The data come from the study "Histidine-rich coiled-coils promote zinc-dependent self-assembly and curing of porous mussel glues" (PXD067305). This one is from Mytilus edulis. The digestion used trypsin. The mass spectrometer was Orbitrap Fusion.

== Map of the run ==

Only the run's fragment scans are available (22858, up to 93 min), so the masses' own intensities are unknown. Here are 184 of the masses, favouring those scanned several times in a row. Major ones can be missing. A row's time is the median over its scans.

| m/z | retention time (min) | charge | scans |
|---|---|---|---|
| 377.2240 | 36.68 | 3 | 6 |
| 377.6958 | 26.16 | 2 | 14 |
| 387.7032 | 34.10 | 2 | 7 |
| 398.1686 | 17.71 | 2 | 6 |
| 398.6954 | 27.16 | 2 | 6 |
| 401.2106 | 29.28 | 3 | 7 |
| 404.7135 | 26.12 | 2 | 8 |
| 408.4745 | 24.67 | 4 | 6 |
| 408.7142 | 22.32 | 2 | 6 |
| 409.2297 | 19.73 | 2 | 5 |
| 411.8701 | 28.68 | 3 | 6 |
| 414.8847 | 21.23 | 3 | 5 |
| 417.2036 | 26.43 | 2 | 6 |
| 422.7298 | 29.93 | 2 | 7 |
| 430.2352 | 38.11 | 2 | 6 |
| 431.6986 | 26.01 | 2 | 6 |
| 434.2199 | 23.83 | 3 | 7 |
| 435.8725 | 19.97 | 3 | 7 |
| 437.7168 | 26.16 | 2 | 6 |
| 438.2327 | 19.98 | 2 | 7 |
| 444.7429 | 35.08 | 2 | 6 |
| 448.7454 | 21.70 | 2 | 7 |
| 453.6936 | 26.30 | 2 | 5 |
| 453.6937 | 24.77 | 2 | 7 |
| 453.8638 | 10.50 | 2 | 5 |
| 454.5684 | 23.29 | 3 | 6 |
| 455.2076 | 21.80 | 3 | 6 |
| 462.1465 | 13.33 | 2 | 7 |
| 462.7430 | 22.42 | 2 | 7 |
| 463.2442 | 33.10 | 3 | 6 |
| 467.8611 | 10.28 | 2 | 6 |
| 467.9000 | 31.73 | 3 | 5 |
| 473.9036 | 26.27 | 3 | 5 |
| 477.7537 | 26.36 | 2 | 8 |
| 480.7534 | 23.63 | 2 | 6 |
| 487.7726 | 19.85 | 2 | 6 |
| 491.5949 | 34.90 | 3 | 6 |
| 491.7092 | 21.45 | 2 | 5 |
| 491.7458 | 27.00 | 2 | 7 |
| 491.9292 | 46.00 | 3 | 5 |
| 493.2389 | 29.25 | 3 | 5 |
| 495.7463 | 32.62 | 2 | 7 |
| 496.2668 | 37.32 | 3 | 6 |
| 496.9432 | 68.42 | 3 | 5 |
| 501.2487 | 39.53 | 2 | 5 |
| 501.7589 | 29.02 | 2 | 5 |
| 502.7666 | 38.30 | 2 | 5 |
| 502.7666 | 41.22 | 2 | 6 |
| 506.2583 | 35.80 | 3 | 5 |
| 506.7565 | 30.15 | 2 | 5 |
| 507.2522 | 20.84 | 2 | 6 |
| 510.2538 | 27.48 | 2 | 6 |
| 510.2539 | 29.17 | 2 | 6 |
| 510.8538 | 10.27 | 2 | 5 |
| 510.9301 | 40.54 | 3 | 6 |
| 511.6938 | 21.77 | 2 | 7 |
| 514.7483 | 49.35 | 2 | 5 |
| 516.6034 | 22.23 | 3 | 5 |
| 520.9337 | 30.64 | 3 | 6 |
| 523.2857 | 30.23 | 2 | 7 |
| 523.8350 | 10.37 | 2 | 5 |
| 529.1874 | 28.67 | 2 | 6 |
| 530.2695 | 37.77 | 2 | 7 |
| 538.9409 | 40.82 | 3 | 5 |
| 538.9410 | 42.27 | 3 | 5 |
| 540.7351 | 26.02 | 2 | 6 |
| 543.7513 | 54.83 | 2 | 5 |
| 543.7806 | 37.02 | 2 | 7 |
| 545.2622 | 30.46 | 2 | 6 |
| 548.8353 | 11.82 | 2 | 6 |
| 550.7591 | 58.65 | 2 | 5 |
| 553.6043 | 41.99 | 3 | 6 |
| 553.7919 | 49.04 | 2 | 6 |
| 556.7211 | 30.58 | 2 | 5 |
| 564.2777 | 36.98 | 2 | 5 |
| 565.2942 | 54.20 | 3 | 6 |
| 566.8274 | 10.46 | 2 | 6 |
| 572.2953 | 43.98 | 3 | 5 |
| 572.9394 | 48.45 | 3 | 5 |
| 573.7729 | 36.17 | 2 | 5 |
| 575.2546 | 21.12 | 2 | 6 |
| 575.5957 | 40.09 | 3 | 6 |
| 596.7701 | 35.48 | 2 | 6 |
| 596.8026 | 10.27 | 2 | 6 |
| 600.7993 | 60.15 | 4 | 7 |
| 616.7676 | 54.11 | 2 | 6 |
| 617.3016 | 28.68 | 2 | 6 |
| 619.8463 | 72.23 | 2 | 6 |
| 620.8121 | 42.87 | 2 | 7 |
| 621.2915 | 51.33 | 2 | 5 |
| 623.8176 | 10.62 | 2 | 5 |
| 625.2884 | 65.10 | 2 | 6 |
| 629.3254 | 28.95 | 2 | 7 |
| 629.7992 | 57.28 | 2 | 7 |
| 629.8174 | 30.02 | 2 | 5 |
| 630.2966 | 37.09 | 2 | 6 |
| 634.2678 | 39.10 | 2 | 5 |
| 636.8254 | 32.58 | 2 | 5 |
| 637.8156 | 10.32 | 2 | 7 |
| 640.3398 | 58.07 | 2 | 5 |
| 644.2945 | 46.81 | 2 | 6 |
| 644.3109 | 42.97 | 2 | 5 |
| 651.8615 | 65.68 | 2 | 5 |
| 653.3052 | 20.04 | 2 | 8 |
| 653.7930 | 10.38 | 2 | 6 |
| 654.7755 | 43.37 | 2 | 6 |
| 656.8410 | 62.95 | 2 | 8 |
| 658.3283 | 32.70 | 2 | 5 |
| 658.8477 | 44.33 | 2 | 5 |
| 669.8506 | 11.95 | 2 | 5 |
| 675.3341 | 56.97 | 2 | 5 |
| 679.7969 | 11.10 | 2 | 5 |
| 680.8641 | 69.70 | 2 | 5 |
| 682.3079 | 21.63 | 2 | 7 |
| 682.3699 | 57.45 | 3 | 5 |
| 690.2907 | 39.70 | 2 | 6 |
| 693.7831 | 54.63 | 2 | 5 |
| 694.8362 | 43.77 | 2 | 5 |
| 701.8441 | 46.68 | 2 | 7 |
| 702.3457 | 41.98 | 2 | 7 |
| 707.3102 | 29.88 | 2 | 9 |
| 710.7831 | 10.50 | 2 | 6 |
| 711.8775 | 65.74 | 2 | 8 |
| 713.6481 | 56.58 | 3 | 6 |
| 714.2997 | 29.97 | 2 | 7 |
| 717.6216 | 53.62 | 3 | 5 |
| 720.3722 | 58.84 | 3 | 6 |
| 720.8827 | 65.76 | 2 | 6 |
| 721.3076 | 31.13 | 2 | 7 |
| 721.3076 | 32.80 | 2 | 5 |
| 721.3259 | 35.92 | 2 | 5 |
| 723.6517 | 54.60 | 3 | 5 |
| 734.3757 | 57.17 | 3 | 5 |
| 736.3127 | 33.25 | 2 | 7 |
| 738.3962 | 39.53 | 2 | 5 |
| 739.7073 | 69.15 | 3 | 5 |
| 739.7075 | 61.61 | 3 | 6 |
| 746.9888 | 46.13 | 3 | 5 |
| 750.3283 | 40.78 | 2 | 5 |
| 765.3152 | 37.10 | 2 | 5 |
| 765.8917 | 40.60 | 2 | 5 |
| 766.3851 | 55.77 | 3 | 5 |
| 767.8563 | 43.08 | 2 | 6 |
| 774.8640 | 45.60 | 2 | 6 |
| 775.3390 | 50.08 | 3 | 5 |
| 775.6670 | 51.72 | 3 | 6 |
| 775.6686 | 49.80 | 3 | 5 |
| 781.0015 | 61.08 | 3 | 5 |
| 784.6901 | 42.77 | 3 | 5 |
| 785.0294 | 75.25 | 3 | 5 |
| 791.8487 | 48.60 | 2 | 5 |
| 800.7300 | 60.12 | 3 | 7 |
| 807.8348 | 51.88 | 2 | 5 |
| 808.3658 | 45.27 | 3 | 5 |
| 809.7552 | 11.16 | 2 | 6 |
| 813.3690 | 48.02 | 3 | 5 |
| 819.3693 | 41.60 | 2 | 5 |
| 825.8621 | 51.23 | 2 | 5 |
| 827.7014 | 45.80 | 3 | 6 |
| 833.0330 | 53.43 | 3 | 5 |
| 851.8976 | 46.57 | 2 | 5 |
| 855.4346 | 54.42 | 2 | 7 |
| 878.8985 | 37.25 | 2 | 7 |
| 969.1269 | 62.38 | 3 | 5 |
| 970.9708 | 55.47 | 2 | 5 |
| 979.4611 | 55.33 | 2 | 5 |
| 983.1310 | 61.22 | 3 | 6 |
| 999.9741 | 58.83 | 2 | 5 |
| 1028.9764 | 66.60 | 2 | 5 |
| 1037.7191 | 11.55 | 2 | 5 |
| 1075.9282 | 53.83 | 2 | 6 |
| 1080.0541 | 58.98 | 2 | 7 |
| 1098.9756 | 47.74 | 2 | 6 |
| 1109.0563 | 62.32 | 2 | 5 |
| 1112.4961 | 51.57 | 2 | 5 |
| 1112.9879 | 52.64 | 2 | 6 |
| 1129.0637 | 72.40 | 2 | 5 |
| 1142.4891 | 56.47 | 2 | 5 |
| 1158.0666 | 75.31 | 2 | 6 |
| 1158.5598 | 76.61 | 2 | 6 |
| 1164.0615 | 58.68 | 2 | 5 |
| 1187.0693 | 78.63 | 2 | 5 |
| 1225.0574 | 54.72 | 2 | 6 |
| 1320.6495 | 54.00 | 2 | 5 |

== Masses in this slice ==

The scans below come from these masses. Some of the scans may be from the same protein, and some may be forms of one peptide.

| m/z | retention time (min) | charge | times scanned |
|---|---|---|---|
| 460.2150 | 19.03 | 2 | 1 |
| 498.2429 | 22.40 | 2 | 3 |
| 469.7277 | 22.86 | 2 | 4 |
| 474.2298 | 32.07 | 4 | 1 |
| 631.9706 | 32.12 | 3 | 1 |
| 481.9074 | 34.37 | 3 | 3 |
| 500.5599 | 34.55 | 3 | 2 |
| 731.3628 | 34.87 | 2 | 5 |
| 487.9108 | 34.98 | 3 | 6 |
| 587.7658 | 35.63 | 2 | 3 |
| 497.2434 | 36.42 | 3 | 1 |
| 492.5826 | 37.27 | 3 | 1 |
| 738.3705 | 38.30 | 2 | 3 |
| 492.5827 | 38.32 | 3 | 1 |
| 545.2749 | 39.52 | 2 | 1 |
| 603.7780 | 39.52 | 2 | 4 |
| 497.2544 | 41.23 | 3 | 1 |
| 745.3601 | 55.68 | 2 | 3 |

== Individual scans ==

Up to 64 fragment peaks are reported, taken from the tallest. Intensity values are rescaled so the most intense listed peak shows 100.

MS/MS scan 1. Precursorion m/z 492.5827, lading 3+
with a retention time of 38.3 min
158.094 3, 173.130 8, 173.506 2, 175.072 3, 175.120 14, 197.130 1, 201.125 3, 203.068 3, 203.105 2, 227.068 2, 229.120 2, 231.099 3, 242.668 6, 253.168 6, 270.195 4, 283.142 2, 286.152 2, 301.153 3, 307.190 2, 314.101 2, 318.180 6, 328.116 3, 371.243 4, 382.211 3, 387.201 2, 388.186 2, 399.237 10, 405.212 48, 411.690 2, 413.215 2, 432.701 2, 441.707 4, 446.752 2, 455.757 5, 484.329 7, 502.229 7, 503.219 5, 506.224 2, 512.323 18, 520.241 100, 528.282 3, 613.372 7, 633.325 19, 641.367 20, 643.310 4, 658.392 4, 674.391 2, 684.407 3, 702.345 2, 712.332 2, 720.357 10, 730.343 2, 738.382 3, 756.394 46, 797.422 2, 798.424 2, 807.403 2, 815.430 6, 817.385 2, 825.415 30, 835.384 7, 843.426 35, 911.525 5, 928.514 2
Likeliest peptide: IRELEDSLDSE[+14.0157]R [strong, 90%]
Assignments: 158.094 (y1-NH3) | 173.130 (int. SL-CO) | 175.072 (int. DS-CO) | 175.120 (y1) | 201.125 (int. SL) | 203.068 (int. DS) | 203.105 (int. SE[+14.0157]-CO) | 229.120 (int. LD) | 231.099 (int. SE[+14.0157]) | 253.168 (b2-NH3) | 270.195 (b2) | 286.152 (int. RE) | 301.153 (y2-NH3) | 318.180 (y2) | 371.243 (a3) | 382.211 (b3-NH3) | 387.201 (y3-H2O) | 388.186 (y3-NH3) | 399.237 (b3) | 405.212 (y3) | 413.215 (b7-H2O²⁺) | 484.329 (a4) | 502.229 (y4-H2O) | 512.323 (b4) | 520.241 (y4) | 528.282 (int. RELE) | 613.372 (a5) | 633.325 (y5) | 641.367 (b5) | 702.345 (y6-H2O) | 720.357 (y6) | 738.382 (b6-H2O) | 756.394 (b6) | 815.430 (a7) | 825.415 (b7-H2O) | 835.384 (y7) | 843.426 (b7)

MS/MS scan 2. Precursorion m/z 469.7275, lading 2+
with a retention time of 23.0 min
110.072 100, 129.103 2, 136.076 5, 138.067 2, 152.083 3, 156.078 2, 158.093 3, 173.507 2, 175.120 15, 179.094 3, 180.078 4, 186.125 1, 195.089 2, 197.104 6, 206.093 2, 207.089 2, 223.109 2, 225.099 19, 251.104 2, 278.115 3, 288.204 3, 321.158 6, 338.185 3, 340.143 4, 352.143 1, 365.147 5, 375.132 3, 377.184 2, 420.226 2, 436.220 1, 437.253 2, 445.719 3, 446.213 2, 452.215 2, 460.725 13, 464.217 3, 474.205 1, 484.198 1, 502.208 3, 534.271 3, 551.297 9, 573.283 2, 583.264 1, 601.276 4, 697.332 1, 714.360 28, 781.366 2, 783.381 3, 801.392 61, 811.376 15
Likeliest peptide: HSYNVYR [very strong, 99%]
Assignments: 110.072 (immonium H) | 136.076 (immonium Y) | 158.093 (y1-NH3) | 175.120 (y1) | 197.104 (a2) | 207.089 (b2-H2O) | 223.109 (int. SY-CO) | 225.099 (b2) | 251.104 (int. SY) | 278.115 (int. YN) | 321.158 (y2-NH3) | 338.185 (y2) | 365.147 (int. SYN) | 377.184 (int. YNV) | 420.226 (y3-NH3) | 437.253 (y3) | 460.725 (p-H2O²⁺) | 464.217 (int. SYNV) | 484.198 (b4-H2O) | 502.208 (b4) | 534.271 (y4-NH3) | 551.297 (y4) | 573.283 (a5) | 583.264 (b5-H2O) | 601.276 (b5) | 697.332 (y5-NH3) | 714.360 (y5) | 783.381 (y6-H2O) | 801.392 (y6)

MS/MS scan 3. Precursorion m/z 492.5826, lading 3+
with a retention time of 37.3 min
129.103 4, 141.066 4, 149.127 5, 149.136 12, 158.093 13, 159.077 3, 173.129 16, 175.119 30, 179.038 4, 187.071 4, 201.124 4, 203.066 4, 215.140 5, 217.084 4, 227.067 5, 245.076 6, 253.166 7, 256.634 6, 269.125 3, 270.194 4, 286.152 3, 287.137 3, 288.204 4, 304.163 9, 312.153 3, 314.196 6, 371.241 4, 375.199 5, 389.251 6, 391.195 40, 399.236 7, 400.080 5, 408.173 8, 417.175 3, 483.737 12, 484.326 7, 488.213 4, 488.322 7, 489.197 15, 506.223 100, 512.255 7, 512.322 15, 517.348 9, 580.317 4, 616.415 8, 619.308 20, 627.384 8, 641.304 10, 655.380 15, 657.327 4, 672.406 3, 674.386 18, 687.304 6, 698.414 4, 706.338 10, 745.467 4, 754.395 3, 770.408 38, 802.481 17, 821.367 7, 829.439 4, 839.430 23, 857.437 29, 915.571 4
The same precursor as scan 1. A modification may sit on another residue here, which would move the fragments between the two sites. The peaks in common include that scan's b2, b3, b4 and y1.
Likeliest peptide: IRELE[+14.0157]DSLDSER [strong, 90%]
Assignments: 158.093 (y1-NH3) | 173.129 (int. SL-CO) | 175.119 (y1) | 201.124 (int. SL) | 203.066 (int. DS) | 217.084 (int. SE) | 253.166 (b2-NH3) | 270.194 (b2) | 286.152 (y2-H2O) | 287.137 (y2-NH3) | 304.163 (y2) | 371.241 (a3) | 391.195 (y3) | 399.236 (b3) | 484.326 (a4) | 488.213 (y4-H2O) | 489.197 (y4-NH3) | 506.223 (y4) | 512.322 (b4) | 619.308 (y5) | 627.384 (a5) | 655.380 (b5) | 706.338 (y6) | 770.408 (b6) | 821.367 (y7) | 829.439 (a7) | 839.430 (b7-H2O) | 857.437 (b7)

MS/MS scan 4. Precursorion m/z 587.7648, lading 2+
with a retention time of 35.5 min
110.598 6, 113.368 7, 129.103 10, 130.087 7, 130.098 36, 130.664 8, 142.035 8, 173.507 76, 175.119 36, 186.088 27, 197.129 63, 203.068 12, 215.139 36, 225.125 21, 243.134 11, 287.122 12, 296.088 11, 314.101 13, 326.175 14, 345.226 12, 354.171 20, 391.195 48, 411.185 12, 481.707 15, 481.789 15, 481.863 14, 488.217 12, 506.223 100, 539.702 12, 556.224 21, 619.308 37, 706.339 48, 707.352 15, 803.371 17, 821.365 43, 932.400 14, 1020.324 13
Relative to scan 3, the neutral mass is about 301.21 Da lighter. The peaks in common include that scan's y1, y3, y4, y5, y6 and y7. Moved by the same mass: that scan's b5 to 354.171 (b3 here), b7 to 556.224 (b5 here).
Likeliest peptide: ELE[-18.0106]DSLDSER [strong, 85%]
Assignments: 175.119 (y1) | 203.068 (int. DS) | 215.139 (a2) | 225.125 (b2-H2O) | 243.134 (b2) | 296.088 (int. E[-18.0106]DS-H2O) | 314.101 (int. E[-18.0106]DS) | 326.175 (a3) | 354.171 (b3) | 391.195 (y3) | 411.185 (y7²⁺) | 488.217 (y4-H2O) | 506.223 (y4) | 556.224 (b5) | 619.308 (y5) | 706.339 (y6) | 821.365 (y7) | 932.400 (y8)

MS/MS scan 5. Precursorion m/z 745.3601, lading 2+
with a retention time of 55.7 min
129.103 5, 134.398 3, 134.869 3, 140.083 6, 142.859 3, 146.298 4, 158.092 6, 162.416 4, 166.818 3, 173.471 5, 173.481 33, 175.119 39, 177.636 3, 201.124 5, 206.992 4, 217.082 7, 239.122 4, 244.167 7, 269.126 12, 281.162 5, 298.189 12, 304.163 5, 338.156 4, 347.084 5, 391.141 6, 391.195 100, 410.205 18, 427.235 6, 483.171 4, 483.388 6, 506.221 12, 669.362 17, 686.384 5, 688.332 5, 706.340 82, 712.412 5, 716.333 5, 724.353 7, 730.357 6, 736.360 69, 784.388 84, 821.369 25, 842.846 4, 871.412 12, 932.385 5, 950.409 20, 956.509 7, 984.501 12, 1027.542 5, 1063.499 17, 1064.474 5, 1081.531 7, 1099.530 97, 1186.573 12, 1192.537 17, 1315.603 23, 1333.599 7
Against scan 3, this peptide measures about 13.98 Da heavier. Shared peaks include scan 3's y1, y2, y3, y4, y6 and y7. Shifted by that mass: that scan's b5 to 669.362, b6 to 784.388, b7 to 871.412.
Likeliest peptide: [+27.9949]-IRELEDSLDSER [strong, 85%]
Assignments: 158.092 (y1-NH3) | 175.119 (y1) | 201.124 (int. SL) | 217.082 (int. SE) | 281.162 (b2-NH3) | 298.189 (b2) | 304.163 (y2) | 391.195 (y3) | 410.205 (b3-NH3) | 427.235 (b3) | 506.221 (y4) | 669.362 (b5) | 688.332 (y6-H2O) | 706.340 (y6) | 736.360 (p-H2O²⁺) | 784.388 (b6) | 821.369 (y7) | 871.412 (b7) | 950.409 (y8) | 956.509 (a8) | 984.501 (b8) | 1063.499 (y9) | 1081.531 (b9-H2O) | 1099.530 (b9) | 1186.573 (b10) | 1192.537 (y10) | 1315.603 (b11)

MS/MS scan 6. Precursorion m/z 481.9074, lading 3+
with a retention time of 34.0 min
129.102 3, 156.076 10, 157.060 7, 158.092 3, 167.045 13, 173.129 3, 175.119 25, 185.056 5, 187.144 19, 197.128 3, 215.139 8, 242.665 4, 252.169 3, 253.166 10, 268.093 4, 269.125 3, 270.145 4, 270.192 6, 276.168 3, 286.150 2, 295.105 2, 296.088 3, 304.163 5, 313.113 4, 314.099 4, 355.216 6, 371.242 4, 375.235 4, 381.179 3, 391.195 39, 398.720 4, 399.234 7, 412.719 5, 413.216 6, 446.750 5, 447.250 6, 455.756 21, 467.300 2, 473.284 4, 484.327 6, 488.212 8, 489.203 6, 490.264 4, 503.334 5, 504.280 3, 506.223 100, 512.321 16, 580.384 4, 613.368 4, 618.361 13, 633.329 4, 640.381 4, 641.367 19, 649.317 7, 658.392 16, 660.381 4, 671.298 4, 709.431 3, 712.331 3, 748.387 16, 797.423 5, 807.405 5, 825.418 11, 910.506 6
Relative to scan 4, the neutral mass is about 269.19 Da heavier. Recurring here: that scan's y1, y3 and y4. Shifted by that mass: scan 4's b2 to 512.321 (b4 here), b5 to 825.418 (b7 here).
Likeliest peptide: IRELED[-18.0106]SLDSER [moderate, 65%] or IRELEDS[-18.0106]LDSER [very weak, 20%]
Same sequence; the site is what is uncertain.
Assignments for the leading candidate: 157.060 (int. D[-18.0106]S-CO) | 158.092 (y1-NH3) | 167.045 (int. D[-18.0106]S-H2O) | 175.119 (y1) | 185.056 (int. D[-18.0106]S) | 253.166 (b2-NH3) | 270.192 (b2) | 286.150 (y2-H2O) | 296.088 (int. ED[-18.0106]S-H2O) | 304.163 (y2) | 314.099 (int. ED[-18.0106]S) | 371.242 (a3) | 391.195 (y3) | 399.234 (b3) | 413.216 (b7²⁺) | 484.327 (a4) | 488.212 (y4-H2O) | 489.203 (y4-NH3) | 506.223 (y4) | 512.321 (b4) | 613.368 (a5) | 641.367 (b5) | 797.423 (a7) | 807.405 (b7-H2O) | 825.418 (b7)

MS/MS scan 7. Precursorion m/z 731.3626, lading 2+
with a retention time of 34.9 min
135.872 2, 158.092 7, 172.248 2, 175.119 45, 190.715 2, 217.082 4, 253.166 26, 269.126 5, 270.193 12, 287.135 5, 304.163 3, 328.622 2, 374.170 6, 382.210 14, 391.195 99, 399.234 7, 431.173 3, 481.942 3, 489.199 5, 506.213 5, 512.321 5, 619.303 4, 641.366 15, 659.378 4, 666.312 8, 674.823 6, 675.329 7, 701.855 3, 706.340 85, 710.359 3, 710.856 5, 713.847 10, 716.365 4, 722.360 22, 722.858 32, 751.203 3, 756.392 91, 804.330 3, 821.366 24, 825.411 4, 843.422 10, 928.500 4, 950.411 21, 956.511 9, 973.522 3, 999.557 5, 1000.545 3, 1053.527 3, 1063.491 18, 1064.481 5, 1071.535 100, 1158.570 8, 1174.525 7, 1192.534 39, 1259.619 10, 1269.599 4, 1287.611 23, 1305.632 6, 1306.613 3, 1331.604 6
Relative to scan 3, this peptide measures about 14.02 Da lighter. The peaks in common include that scan's b3, b4, y1, y2, y3, y5, y6 and y7. Shifted by that mass: scan 3's b5 to 641.366, b6 to 756.392, b7 to 843.422.
Likeliest peptide: IRELEDSLDSER [very strong, 99%]
Assignments: 158.092 (y1-NH3) | 175.119 (y1) | 217.082 (int. SE) | 253.166 (b2-NH3) | 270.193 (b2) | 287.135 (y2-NH3) | 304.163 (y2) | 374.170 (y3-NH3) | 382.210 (b3-NH3) | 391.195 (y3) | 399.234 (b3) | 489.199 (y4-NH3) | 512.321 (b4) | 619.303 (y5) | 641.366 (b5) | 666.312 (y11-NH3²⁺) | 674.823 (y11²⁺) | 675.329 (y11²⁺ 13C) | 706.340 (y6) | 722.360 (p-H2O²⁺) | 722.858 (p-NH3²⁺) | 756.392 (b6) | 821.366 (y7) | 825.411 (b7-H2O) | 843.422 (b7) | 950.411 (y8) | 956.511 (b8) | 1053.527 (b9-H2O) | 1063.491 (y9) | 1071.535 (b9) | 1158.570 (b10) | 1174.525 (y10-H2O) | 1192.534 (y10) | 1259.619 (a11) | 1269.599 (b11-H2O) | 1287.611 (b11) | 1331.604 (y11-NH3)

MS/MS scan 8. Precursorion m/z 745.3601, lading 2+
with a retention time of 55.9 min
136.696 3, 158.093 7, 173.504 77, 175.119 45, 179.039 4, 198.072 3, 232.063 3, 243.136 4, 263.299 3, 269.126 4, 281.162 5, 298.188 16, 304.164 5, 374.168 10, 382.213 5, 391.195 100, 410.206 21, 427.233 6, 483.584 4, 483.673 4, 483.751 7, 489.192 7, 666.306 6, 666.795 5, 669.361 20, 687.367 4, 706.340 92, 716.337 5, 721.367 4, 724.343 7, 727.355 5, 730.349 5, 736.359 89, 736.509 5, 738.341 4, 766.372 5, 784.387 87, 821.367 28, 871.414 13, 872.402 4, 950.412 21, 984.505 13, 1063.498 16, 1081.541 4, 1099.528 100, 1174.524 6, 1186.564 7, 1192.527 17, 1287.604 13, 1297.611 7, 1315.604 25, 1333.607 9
Same precursor as scan 5 and at about the same time. Recurring here: scan 5's y1, y2, y3, y6, y7, y8, y9 and y10.
Likeliest peptide: [+27.9949]-IRELEDSLDSER [strong, 85%]
Assignments: 158.093 (y1-NH3) | 175.119 (y1) | 243.136 (int. EL) | 281.162 (b2-NH3) | 298.188 (b2) | 304.164 (y2) | 374.168 (y3-NH3) | 391.195 (y3) | 410.206 (b3-NH3) | 427.233 (b3) | 483.751 (b8-H2O²⁺) | 489.192 (y4-NH3) | 666.306 (y11-NH3²⁺) | 669.361 (b5) | 706.340 (y6) | 736.359 (p-H2O²⁺) | 766.372 (b6-H2O) | 784.387 (b6) | 821.367 (y7) | 871.414 (b7) | 950.412 (y8) | 984.505 (b8) | 1063.498 (y9) | 1099.528 (b9) | 1174.524 (y10-H2O) | 1186.564 (b10) | 1192.527 (y10) | 1287.604 (a11) | 1297.611 (b11-H2O) | 1315.604 (b11)

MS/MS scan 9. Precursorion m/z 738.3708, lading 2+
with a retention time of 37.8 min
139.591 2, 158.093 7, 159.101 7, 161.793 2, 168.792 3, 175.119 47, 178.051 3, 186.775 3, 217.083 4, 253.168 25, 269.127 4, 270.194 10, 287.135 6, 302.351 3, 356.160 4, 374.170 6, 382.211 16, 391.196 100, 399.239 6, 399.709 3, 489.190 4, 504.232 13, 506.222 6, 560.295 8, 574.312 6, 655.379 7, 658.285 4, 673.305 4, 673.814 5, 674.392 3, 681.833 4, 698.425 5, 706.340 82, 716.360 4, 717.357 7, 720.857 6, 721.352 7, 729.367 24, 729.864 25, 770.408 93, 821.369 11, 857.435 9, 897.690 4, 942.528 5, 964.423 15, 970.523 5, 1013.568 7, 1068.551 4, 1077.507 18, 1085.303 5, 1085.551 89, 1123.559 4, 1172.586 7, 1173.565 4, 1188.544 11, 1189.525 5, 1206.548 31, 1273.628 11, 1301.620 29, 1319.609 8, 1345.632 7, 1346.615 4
The same neutral mass as scan 1, at another charge. A modification may sit on another residue here, which would move the fragments between the two sites. Recurring here: scan 1's b2, b3 and y1.
Likeliest peptide: IRELE[+14.0157]DSLDSER [strong, 90%]
Assignments: 158.093 (y1-NH3) | 175.119 (y1) | 217.083 (int. SE) | 253.168 (b2-NH3) | 270.194 (b2) | 287.135 (y2-NH3) | 374.170 (y3-NH3) | 382.211 (b3-NH3) | 391.196 (y3) | 399.239 (b3) | 489.190 (y4-NH3) | 506.222 (y4) | 655.379 (b5) | 681.833 (y11²⁺) | 706.340 (y6) | 729.367 (p-H2O²⁺) | 729.864 (p-NH3²⁺) | 770.408 (b6) | 821.369 (y7) | 857.435 (b7) | 942.528 (a8) | 964.423 (y8) | 970.523 (b8) | 1077.507 (y9) | 1085.551 (b9) | 1172.586 (b10) | 1188.544 (y10-H2O) | 1189.525 (y10-NH3) | 1206.548 (y10) | 1273.628 (a11) | 1301.620 (b11) | 1345.632 (y11-NH3)

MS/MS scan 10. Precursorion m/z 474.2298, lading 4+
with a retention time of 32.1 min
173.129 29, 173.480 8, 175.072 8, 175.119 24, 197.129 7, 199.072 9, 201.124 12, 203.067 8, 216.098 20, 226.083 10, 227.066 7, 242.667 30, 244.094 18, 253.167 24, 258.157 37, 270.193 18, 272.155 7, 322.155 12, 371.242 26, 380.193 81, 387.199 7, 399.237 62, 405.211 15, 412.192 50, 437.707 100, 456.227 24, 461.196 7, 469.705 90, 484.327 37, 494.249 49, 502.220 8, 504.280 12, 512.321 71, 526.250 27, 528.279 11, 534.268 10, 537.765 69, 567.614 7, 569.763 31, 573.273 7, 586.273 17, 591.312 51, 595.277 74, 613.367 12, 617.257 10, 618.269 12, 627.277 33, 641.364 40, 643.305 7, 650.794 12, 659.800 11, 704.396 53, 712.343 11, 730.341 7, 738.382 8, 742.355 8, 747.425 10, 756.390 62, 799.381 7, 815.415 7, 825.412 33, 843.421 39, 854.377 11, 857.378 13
Against scan 7, this peptide measures about 432.18 Da heavier. The peaks in common include scan 7's b2, b3, b4, b5, b6, b7 and y1.
Likeliest peptide: IRELEDSLDSEREM[+15.9949]R [very strong, 99%]
Assignments: 173.129 (int. SL-CO) | 175.072 (int. DS-CO) | 175.119 (y1) | 201.124 (int. SL) | 203.067 (int. DS) | 253.167 (b2-NH3) | 258.157 (y2-CH4SO) | 270.193 (b2) | 322.155 (y2) | 371.242 (a3) | 380.193 (y6-CH4SO²⁺) | 387.199 (y3-CH4SO) | 399.237 (b3) | 412.192 (y6²⁺) | 437.707 (y7-CH4SO²⁺) | 461.196 (y7-NH3²⁺) | 469.705 (y7²⁺) | 484.327 (a4) | 494.249 (y8-CH4SO²⁺) | 512.321 (b4) | 526.250 (y8²⁺) | 528.279 (int. RELE) | 537.765 (y9-CH4SO²⁺) | 569.763 (y9²⁺) | 595.277 (y10-CH4SO²⁺) | 613.367 (a5) | 618.269 (y10-H2O²⁺) | 627.277 (y10²⁺) | 641.364 (b5) | 738.382 (b6-H2O) | 756.390 (b6) | 825.412 (b7-H2O) | 843.421 (b7)

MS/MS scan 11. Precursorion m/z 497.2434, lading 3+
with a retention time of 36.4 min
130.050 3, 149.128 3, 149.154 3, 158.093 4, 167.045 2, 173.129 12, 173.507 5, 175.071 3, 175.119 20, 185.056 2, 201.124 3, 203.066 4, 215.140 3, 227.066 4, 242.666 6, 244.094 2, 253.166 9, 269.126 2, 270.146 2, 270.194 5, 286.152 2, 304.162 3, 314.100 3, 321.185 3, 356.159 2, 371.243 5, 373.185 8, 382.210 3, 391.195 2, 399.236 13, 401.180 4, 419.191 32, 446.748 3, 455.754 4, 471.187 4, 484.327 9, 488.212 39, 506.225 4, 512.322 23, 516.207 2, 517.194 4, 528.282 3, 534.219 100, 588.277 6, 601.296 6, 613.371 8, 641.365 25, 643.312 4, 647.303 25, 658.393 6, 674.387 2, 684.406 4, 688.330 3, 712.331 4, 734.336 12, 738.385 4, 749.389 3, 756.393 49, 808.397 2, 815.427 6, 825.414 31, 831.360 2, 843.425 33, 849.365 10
Compared with scan 7, this peptide measures about 28.00 Da heavier. Recurring here: that scan's b2, b3, b4, b5, b6, b7, y1 and y2. Moved by the same mass: scan 7's y3 to 419.191, y5 to 647.303, y6 to 734.336, y7 to 849.365.
Likeliest peptide: IRELEDSLDS[+27.9949]ER [strong, 90%]
Assignments: 158.093 (y1-NH3) | 173.129 (int. SL-CO) | 175.071 (int. DS-CO) | 175.119 (y1) | 185.056 (int. DS-H2O) | 201.124 (int. SL) | 203.066 (int. DS) | 253.166 (b2-NH3) | 270.194 (b2) | 286.152 (y2-H2O) | 304.162 (y2) | 321.185 (b5²⁺) | 371.243 (a3) | 382.210 (b3-NH3) | 399.236 (b3) | 401.180 (y3-H2O) | 419.191 (y3) | 484.327 (a4) | 512.322 (b4) | 516.207 (y4-H2O) | 517.194 (y4-NH3) | 528.282 (int. RELE) | 534.219 (y4) | 613.371 (a5) | 641.365 (b5) | 647.303 (y5) | 734.336 (y6) | 738.385 (b6-H2O) | 756.393 (b6) | 815.427 (a7) | 825.414 (b7-H2O) | 831.360 (y7-H2O) | 843.425 (b7) | 849.365 (y7)

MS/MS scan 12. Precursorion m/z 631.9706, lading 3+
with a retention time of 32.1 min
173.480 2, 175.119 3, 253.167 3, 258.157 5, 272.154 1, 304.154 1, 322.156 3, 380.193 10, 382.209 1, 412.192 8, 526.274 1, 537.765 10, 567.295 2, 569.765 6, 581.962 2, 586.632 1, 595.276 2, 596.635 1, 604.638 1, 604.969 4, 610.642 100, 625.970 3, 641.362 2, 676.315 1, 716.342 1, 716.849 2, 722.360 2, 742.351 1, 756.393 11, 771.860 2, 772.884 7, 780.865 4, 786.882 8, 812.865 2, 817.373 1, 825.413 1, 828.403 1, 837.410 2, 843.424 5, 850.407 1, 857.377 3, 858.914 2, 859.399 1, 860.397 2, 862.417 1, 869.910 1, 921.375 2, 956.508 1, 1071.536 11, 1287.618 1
Same neutral mass as scan 10, at another charge and at about the same time. The peaks in common include scan 10's b5, b6, b7, y1, y2, y6²⁺ and y9²⁺.
Likeliest peptide: IRELEDSLDSEREM[+15.9949]R [very strong, 99%]
Assignments: 175.119 (y1) | 253.167 (b2-NH3) | 258.157 (y2-CH4SO) | 272.154 (y4-CH4SO²⁺) | 304.154 (y4²⁺) | 322.156 (y2) | 380.193 (y6-CH4SO²⁺) | 382.209 (b3-NH3) | 412.192 (y6²⁺) | 537.765 (y9-CH4SO²⁺) | 569.765 (y9²⁺) | 610.642 (p-CH4SO³⁺) | 625.970 (p-H2O³⁺) | 641.362 (b5) | 722.360 (b12²⁺) | 756.393 (b6) | 780.865 (y13-CH4SO²⁺) | 786.882 (b13²⁺) | 812.865 (y13²⁺) | 825.413 (b7-H2O) | 843.424 (b7) | 860.397 (b14²⁺) | 921.375 (y7-NH3) | 956.508 (b8) | 1071.536 (b9) | 1287.618 (b11)

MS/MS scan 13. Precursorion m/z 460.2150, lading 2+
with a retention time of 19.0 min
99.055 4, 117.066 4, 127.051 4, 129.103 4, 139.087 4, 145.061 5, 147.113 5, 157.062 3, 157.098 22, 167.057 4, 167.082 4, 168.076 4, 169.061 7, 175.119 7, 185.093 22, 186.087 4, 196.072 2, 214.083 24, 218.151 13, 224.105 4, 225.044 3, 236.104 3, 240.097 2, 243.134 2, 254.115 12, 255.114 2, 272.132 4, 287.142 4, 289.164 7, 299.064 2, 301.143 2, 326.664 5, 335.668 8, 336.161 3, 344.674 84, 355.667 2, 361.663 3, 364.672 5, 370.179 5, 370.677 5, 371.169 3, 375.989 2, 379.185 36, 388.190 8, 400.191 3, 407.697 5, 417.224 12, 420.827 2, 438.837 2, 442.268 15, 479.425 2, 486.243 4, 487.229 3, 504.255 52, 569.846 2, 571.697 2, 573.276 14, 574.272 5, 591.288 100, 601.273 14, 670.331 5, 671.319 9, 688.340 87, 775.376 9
Likeliest peptide: GSSPSSQNR [very strong, 99%]
Assignments: 117.066 (a2) | 127.051 (b2-H2O) | 145.061 (b2) | 157.098 (int. SP-CO) | 167.082 (int. SP-H2O) | 175.119 (y1) | 185.093 (int. SP) | 214.083 (b3-H2O) | 287.142 (y5-H2O²⁺) | 289.164 (y2) | 335.668 (y6-H2O²⁺) | 336.161 (y6-NH3²⁺) | 344.674 (y6²⁺) | 379.185 (y7-H2O²⁺) | 388.190 (y7²⁺) | 400.191 (y3-NH3) | 417.224 (y3) | 486.243 (y4-H2O) | 487.229 (y4-NH3) | 504.255 (y4) | 573.276 (y5-H2O) | 591.288 (y5) | 670.331 (y6-H2O) | 671.319 (y6-NH3) | 688.340 (y6) | 775.376 (y7)

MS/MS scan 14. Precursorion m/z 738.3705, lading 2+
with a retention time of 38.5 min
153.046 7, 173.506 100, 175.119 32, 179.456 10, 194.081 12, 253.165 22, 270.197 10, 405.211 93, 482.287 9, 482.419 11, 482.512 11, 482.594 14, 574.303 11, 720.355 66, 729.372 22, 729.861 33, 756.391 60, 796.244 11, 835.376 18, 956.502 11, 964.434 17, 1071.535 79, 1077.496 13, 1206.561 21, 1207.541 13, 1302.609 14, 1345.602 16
Same neutral mass as scan 1, at another charge and at about the same time. Recurring here: scan 1's b2, b6, y1, y3, y6 and y7.
Likeliest peptide: IRELEDSLDSE[+14.0157]R [strong, 90%]
Assignments: 175.119 (y1) | 253.165 (b2-NH3) | 270.197 (b2) | 405.211 (y3) | 720.355 (y6) | 729.372 (p-H2O²⁺) | 729.861 (p-NH3²⁺) | 756.391 (b6) | 835.376 (y7) | 956.502 (b8) | 964.434 (y8) | 1071.535 (b9) | 1077.496 (y9) | 1206.561 (y10) | 1345.602 (y11-NH3)

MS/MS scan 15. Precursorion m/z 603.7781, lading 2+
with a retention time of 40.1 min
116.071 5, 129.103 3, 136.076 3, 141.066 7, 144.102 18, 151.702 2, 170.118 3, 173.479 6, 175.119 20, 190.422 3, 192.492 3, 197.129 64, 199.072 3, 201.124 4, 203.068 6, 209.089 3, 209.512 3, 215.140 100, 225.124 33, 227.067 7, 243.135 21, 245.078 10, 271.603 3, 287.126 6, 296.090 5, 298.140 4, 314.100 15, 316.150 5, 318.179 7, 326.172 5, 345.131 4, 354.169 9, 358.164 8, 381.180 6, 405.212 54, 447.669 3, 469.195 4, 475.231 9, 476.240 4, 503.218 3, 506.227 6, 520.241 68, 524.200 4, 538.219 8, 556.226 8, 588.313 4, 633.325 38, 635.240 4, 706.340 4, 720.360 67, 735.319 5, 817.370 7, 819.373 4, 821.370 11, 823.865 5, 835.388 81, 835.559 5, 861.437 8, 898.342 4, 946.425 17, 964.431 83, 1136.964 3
Compared with scan 1, the neutral mass is about 269.18 Da lighter. The peaks in common include that scan's y1, y2, y3, y4, y5, y6 and y7. Shifted by that mass: scan 1's b4 to 243.135 (b2 here).
Likeliest peptide: ELEDSLDSE[+14.0157]R [strong, 90%]
Assignments: 175.119 (y1) | 201.124 (int. SL) | 203.068 (int. DS) | 215.140 (a2) | 225.124 (b2-H2O) | 227.067 (int. ED-H2O) | 243.135 (b2) | 245.078 (int. ED) | 318.179 (y2) | 354.169 (b3-H2O) | 358.164 (int. LED) | 405.212 (y3) | 469.195 (b4-H2O) | 503.218 (y4-NH3) | 520.241 (y4) | 556.226 (b5-H2O) | 633.325 (y5) | 720.360 (y6) | 817.370 (y7-H2O) | 835.388 (y7) | 946.425 (y8-H2O) | 964.431 (y8)

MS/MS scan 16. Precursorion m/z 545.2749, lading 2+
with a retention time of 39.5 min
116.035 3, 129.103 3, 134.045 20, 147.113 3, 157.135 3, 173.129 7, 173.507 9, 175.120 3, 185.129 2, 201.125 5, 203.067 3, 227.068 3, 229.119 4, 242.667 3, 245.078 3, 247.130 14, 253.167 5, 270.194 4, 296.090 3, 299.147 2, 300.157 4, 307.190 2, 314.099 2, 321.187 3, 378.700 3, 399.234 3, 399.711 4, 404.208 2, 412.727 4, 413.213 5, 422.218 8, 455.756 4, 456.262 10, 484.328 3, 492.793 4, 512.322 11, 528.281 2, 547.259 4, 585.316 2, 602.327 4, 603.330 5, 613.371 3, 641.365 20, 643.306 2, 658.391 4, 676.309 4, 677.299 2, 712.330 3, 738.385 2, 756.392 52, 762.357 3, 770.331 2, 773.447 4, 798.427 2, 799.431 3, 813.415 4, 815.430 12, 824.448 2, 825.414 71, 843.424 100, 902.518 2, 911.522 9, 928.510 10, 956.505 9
Relative to scan 7, this peptide measures about 372.18 Da lighter. The peaks in common include scan 7's b2, b3, b4, b5, b6, b7 and b8. Shifted by that mass: that scan's y5 to 247.130 (y2 here).
Likeliest peptide: IRELEDSLD [very strong, 99%]
Assignments: 116.035 (y1-H2O) | 134.045 (y1) | 173.129 (int. SL-CO) | 201.125 (int. SL) | 203.067 (int. DS) | 227.068 (int. ED-H2O) | 229.119 (y2-H2O) | 245.078 (int. ED) | 247.130 (y2) | 253.167 (b2-NH3) | 270.194 (b2) | 321.187 (b5²⁺) | 378.700 (b6²⁺) | 399.234 (b3) | 413.213 (b7-H2O²⁺) | 422.218 (b7²⁺) | 484.328 (a4) | 512.322 (b4) | 528.281 (int. RELE) | 613.371 (a5) | 641.365 (b5) | 738.385 (b6-H2O) | 756.392 (b6) | 815.430 (a7) | 825.414 (b7-H2O) | 843.424 (b7) | 928.510 (a8) | 956.505 (b8)

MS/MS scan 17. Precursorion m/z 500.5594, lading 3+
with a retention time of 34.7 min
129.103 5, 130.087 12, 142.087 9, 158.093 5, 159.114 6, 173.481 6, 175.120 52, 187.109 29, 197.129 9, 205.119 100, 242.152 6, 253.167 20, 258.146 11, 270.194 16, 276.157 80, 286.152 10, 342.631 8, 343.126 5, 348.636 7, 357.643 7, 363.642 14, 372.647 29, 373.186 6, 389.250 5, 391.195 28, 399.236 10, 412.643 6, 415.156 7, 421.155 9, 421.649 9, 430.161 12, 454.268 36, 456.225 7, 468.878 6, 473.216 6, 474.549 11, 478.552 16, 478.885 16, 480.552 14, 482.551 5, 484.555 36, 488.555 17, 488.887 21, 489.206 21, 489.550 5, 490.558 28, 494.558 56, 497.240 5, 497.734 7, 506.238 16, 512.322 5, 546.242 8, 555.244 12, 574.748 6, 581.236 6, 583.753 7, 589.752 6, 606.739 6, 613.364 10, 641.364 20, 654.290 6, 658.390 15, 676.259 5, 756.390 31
Likeliest peptide: no reliable match

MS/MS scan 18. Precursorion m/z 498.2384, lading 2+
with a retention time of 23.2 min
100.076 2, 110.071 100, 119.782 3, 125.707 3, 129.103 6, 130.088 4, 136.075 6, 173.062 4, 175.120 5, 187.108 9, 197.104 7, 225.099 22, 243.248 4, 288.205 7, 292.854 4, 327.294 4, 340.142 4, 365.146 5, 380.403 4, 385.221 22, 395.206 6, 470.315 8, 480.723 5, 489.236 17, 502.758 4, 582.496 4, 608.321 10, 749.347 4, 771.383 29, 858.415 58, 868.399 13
Relative to scan 2, this peptide measures about 57.02 Da heavier. Recurring here: that scan's b2. Shifted by that mass: that scan's y2 to 395.206 (y3 here), y4 to 608.321 (y5 here), y5 to 771.383 (y6 here), y6 to 858.415 (y7 here).
Likeliest peptide: HSYNVYRG [very strong, 98%]
Assignments: 110.071 (immonium H) | 136.075 (immonium Y) | 197.104 (a2) | 225.099 (b2) | 365.146 (int. SYN) | 395.206 (y3) | 489.236 (p-H2O²⁺) | 608.321 (y5) | 771.383 (y6) | 858.415 (y7)

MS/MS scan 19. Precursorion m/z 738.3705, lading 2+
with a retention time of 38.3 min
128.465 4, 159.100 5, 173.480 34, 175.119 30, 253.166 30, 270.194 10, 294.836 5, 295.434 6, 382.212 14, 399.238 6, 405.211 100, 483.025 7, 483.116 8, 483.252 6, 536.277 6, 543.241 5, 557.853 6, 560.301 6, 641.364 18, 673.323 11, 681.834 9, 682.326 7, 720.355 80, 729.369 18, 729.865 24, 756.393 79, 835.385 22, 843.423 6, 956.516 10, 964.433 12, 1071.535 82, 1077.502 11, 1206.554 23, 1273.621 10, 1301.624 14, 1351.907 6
Same precursor as scan 14 and at about the same time. Shared peaks include scan 14's b9, y1, y3, y6, y7, y8, y9 and y10.
Likeliest peptide: IRELEDSLDSE[+14.0157]R [strong, 90%]
Assignments: 175.119 (y1) | 253.166 (b2-NH3) | 270.194 (b2) | 382.212 (b3-NH3) | 399.238 (b3) | 405.211 (y3) | 536.277 (b9²⁺) | 641.364 (b5) | 673.323 (y11-NH3²⁺) | 681.834 (y11²⁺) | 720.355 (y6) | 729.369 (p-H2O²⁺) | 729.865 (p-NH3²⁺) | 756.393 (b6) | 835.385 (y7) | 843.423 (b7) | 956.516 (b8) | 964.433 (y8) | 1071.535 (b9) | 1077.502 (y9) | 1206.554 (y10) | 1301.624 (b11)

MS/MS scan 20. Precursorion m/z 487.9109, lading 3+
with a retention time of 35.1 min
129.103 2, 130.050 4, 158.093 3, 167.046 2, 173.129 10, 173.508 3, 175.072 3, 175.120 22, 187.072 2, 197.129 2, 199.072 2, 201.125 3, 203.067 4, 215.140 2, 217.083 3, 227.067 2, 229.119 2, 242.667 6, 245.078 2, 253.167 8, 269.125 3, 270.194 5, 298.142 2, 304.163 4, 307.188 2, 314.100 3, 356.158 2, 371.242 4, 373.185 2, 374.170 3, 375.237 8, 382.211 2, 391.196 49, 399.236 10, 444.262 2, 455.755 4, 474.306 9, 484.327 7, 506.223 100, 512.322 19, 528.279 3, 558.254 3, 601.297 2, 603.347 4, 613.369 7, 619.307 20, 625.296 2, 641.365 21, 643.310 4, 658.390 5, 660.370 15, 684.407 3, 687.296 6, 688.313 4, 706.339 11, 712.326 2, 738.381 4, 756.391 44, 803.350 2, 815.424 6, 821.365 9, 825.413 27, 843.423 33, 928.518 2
The same neutral mass as scan 7, at another charge and at about the same time. The peaks in common include that scan's b6, b7, y1, y2, y3, y5, y6 and y7.
Likeliest peptide: IRELEDSLDSER [very strong, 99%]
Assignments: 158.093 (y1-NH3) | 173.129 (int. SL-CO) | 175.072 (int. DS-CO) | 175.120 (y1) | 199.072 (int. SE-H2O) | 201.125 (int. SL) | 203.067 (int. DS) | 217.083 (int. SE) | 227.067 (int. ED-H2O) | 229.119 (int. LD) | 245.078 (int. ED) | 253.167 (b2-NH3) | 270.194 (b2) | 304.163 (y2) | 371.242 (a3) | 373.185 (y3-H2O) | 374.170 (y3-NH3) | 382.211 (b3-NH3) | 391.196 (y3) | 399.236 (b3) | 484.327 (a4) | 506.223 (y4) | 512.322 (b4) | 528.279 (int. RELE) | 601.297 (y5-H2O) | 613.369 (a5) | 619.307 (y5) | 641.365 (b5) | 706.339 (y6) | 738.381 (b6-H2O) | 756.391 (b6) | 803.350 (y7-H2O) | 815.424 (a7) | 821.365 (y7) | 825.413 (b7-H2O) | 843.423 (b7)

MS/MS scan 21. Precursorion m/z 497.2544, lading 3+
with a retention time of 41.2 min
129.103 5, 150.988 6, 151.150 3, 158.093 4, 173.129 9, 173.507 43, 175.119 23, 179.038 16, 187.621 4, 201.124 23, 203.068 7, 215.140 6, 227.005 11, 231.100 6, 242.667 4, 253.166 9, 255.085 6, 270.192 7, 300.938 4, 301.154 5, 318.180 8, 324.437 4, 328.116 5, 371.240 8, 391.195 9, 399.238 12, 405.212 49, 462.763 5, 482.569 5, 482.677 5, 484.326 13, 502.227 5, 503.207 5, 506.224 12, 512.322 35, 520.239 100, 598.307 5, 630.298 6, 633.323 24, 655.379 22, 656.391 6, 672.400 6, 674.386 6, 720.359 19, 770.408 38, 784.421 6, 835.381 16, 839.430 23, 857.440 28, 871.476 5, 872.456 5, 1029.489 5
Compared with scan 9, the neutral mass is about 14.01 Da heavier. The peaks in common include that scan's b2, b3, b5, b6, b7 and y1. Shifted by that mass: that scan's y3 to 405.212, y4 to 520.239, y6 to 720.359, y7 to 835.381.
Likeliest peptide: IRELE[+14.0157]DSLDSE[+14.0157]R [strong, 90%]
Assignments: 158.093 (y1-NH3) | 173.129 (int. SL-CO) | 175.119 (y1) | 201.124 (int. SL) | 203.068 (int. DS) | 231.100 (int. SE[+14.0157]) | 253.166 (b2-NH3) | 270.192 (b2) | 301.154 (y2-NH3) | 318.180 (y2) | 371.240 (a3) | 399.238 (b3) | 405.212 (y3) | 484.326 (a4) | 502.227 (y4-H2O) | 503.207 (y4-NH3) | 512.322 (b4) | 520.239 (y4) | 633.323 (y5) | 655.379 (b5) | 720.359 (y6) | 770.408 (b6) | 835.381 (y7) | 839.430 (b7-H2O) | 857.440 (b7)

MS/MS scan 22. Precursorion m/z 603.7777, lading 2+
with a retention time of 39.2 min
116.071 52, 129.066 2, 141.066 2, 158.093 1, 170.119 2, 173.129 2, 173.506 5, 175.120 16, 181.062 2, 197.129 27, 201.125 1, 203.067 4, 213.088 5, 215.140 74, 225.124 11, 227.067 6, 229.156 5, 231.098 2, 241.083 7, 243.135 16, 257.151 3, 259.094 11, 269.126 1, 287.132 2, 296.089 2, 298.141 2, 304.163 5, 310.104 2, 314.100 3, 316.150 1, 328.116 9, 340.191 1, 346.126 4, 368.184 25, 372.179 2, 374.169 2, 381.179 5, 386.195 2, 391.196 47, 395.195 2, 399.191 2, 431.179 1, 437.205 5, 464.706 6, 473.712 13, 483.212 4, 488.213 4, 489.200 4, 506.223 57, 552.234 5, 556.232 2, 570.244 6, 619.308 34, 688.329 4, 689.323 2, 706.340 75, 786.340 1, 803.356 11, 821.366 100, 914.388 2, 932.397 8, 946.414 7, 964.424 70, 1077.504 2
The same precursor as scan 15. A modification may sit on another residue here, which would move the fragments between the two sites. The peaks in common include scan 15's b2, y1 and y8.
Likeliest peptide: ELE[+14.0157]DSLDSER [strong, 90%]
Assignments: 158.093 (y1-NH3) | 173.129 (int. SL-CO) | 175.120 (y1) | 201.125 (int. SL) | 203.067 (int. DS) | 215.140 (a2) | 225.124 (b2-H2O) | 229.156 (int. LE[+14.0157]-CO) | 231.098 (int. E[+14.0157]D-CO) | 241.083 (int. E[+14.0157]D-H2O) | 243.135 (b2) | 257.151 (int. LE[+14.0157]) | 259.094 (int. E[+14.0157]D) | 298.141 (int. DSL-H2O) | 304.163 (y2) | 316.150 (int. DSL) | 328.116 (int. E[+14.0157]DS-H2O) | 346.126 (int. E[+14.0157]DS) | 368.184 (b3-H2O) | 372.179 (int. LE[+14.0157]D) | 374.169 (y3-NH3) | 386.195 (b3) | 391.196 (y3) | 431.179 (int. DSLD) | 473.712 (y8-H2O²⁺) | 483.212 (b4-H2O) | 488.213 (y4-H2O) | 489.200 (y4-NH3) | 506.223 (y4) | 570.244 (b5-H2O) | 619.308 (y5) | 688.329 (y6-H2O) | 706.340 (y6) | 803.356 (y7-H2O) | 821.366 (y7) | 946.414 (y8-H2O) | 964.424 (y8) | 1077.504 (y9)

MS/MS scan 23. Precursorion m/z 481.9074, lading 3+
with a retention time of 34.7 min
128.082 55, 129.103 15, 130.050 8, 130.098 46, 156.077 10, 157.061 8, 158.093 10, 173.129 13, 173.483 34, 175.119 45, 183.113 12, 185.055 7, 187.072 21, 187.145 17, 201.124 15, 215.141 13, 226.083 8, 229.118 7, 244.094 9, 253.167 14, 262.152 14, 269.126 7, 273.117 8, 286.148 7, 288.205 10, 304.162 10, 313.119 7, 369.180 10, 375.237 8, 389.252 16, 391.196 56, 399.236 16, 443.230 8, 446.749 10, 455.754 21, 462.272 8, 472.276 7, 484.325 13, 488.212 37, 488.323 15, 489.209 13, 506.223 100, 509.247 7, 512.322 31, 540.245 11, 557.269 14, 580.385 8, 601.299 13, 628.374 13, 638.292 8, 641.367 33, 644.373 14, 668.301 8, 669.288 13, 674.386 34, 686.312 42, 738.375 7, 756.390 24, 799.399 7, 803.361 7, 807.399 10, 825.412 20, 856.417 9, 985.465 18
Likeliest peptide: IRELEDSLD[-18.0106]SER [very weak, 35%] or IRELED[-18.0106]SLDSER [very weak, 30%] or IRELEDS[-18.0106]LDSER [very weak, 25%]
Same sequence; the site is what is uncertain.
Assignments for the leading candidate: 158.093 (y1-NH3) | 175.119 (y1) | 253.167 (b2-NH3) | 286.148 (y2-H2O) | 304.162 (y2) | 391.196 (y3) | 399.236 (b3) | 484.325 (a4) | 488.212 (y4) | 512.322 (b4) | 601.299 (y5) | 641.367 (b5) | 738.375 (b6-H2O) | 756.390 (b6) | 803.361 (y7) | 825.412 (b7-H2O)

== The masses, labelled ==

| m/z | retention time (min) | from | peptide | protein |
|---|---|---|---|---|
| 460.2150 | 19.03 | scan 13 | GSSPSSQNR | Paramyosin (A0A8S3RM96) |
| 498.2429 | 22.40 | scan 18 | HSYNVYRG | Paramyosin (A0A8S3RM96) |
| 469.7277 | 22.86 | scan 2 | HSYNVYR | Paramyosin (A0A8S3RM96) |
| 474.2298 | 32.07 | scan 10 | IRELEDSLDSEREM[+15.9949]R | Paramyosin (A0A8S3RM96) |
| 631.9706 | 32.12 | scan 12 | IRELEDSLDSEREM[+15.9949]R | Paramyosin (A0A8S3RM96) |
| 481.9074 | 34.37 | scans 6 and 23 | IRELED[-18.0106]SLDSER (site uncertain) | Paramyosin (A0A8S3RM96) |
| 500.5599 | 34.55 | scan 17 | unassigned | - |
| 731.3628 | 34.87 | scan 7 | IRELEDSLDSER | Paramyosin (A0A8S3RM96) |
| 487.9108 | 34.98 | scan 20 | IRELEDSLDSER | Paramyosin (A0A8S3RM96) |
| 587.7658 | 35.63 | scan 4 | ELE[-18.0106]DSLDSER | Paramyosin (A0A8S3RM96) |
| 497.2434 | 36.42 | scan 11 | IRELEDSLDS[+27.9949]ER | Paramyosin (A0A8S3RM96) |
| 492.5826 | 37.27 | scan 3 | IRELE[+14.0157]DSLDSER | Paramyosin (A0A8S3RM96) |
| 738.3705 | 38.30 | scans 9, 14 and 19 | IRELE[+14.0157]DSLDSER | Paramyosin (A0A8S3RM96) |
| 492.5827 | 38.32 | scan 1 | IRELEDSLDSE[+14.0157]R | Paramyosin (A0A8S3RM96) |
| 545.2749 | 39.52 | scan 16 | IRELEDSLD | Paramyosin (A0A8S3RM96) |
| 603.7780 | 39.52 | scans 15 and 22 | ELE[+14.0157]DSLDSER | Paramyosin (A0A8S3RM96) |
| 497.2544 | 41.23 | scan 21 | IRELE[+14.0157]DSLDSE[+14.0157]R | Paramyosin (A0A8S3RM96) |
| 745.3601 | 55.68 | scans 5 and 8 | [+27.9949]-IRELEDSLDSER | Paramyosin (A0A8S3RM96) |

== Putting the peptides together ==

- Scans 1, 2, 3, 4, 5, 6, 7, 8, 9, 10, 11, 12, 13, 14, 15, 16, 18, 19, 20, 21, 22 and 23: 7 peptides of Paramyosin (MEDL_24660, A0A8S3RM96). These scans cover residues 21-36 and 41-55 of its 869 residues.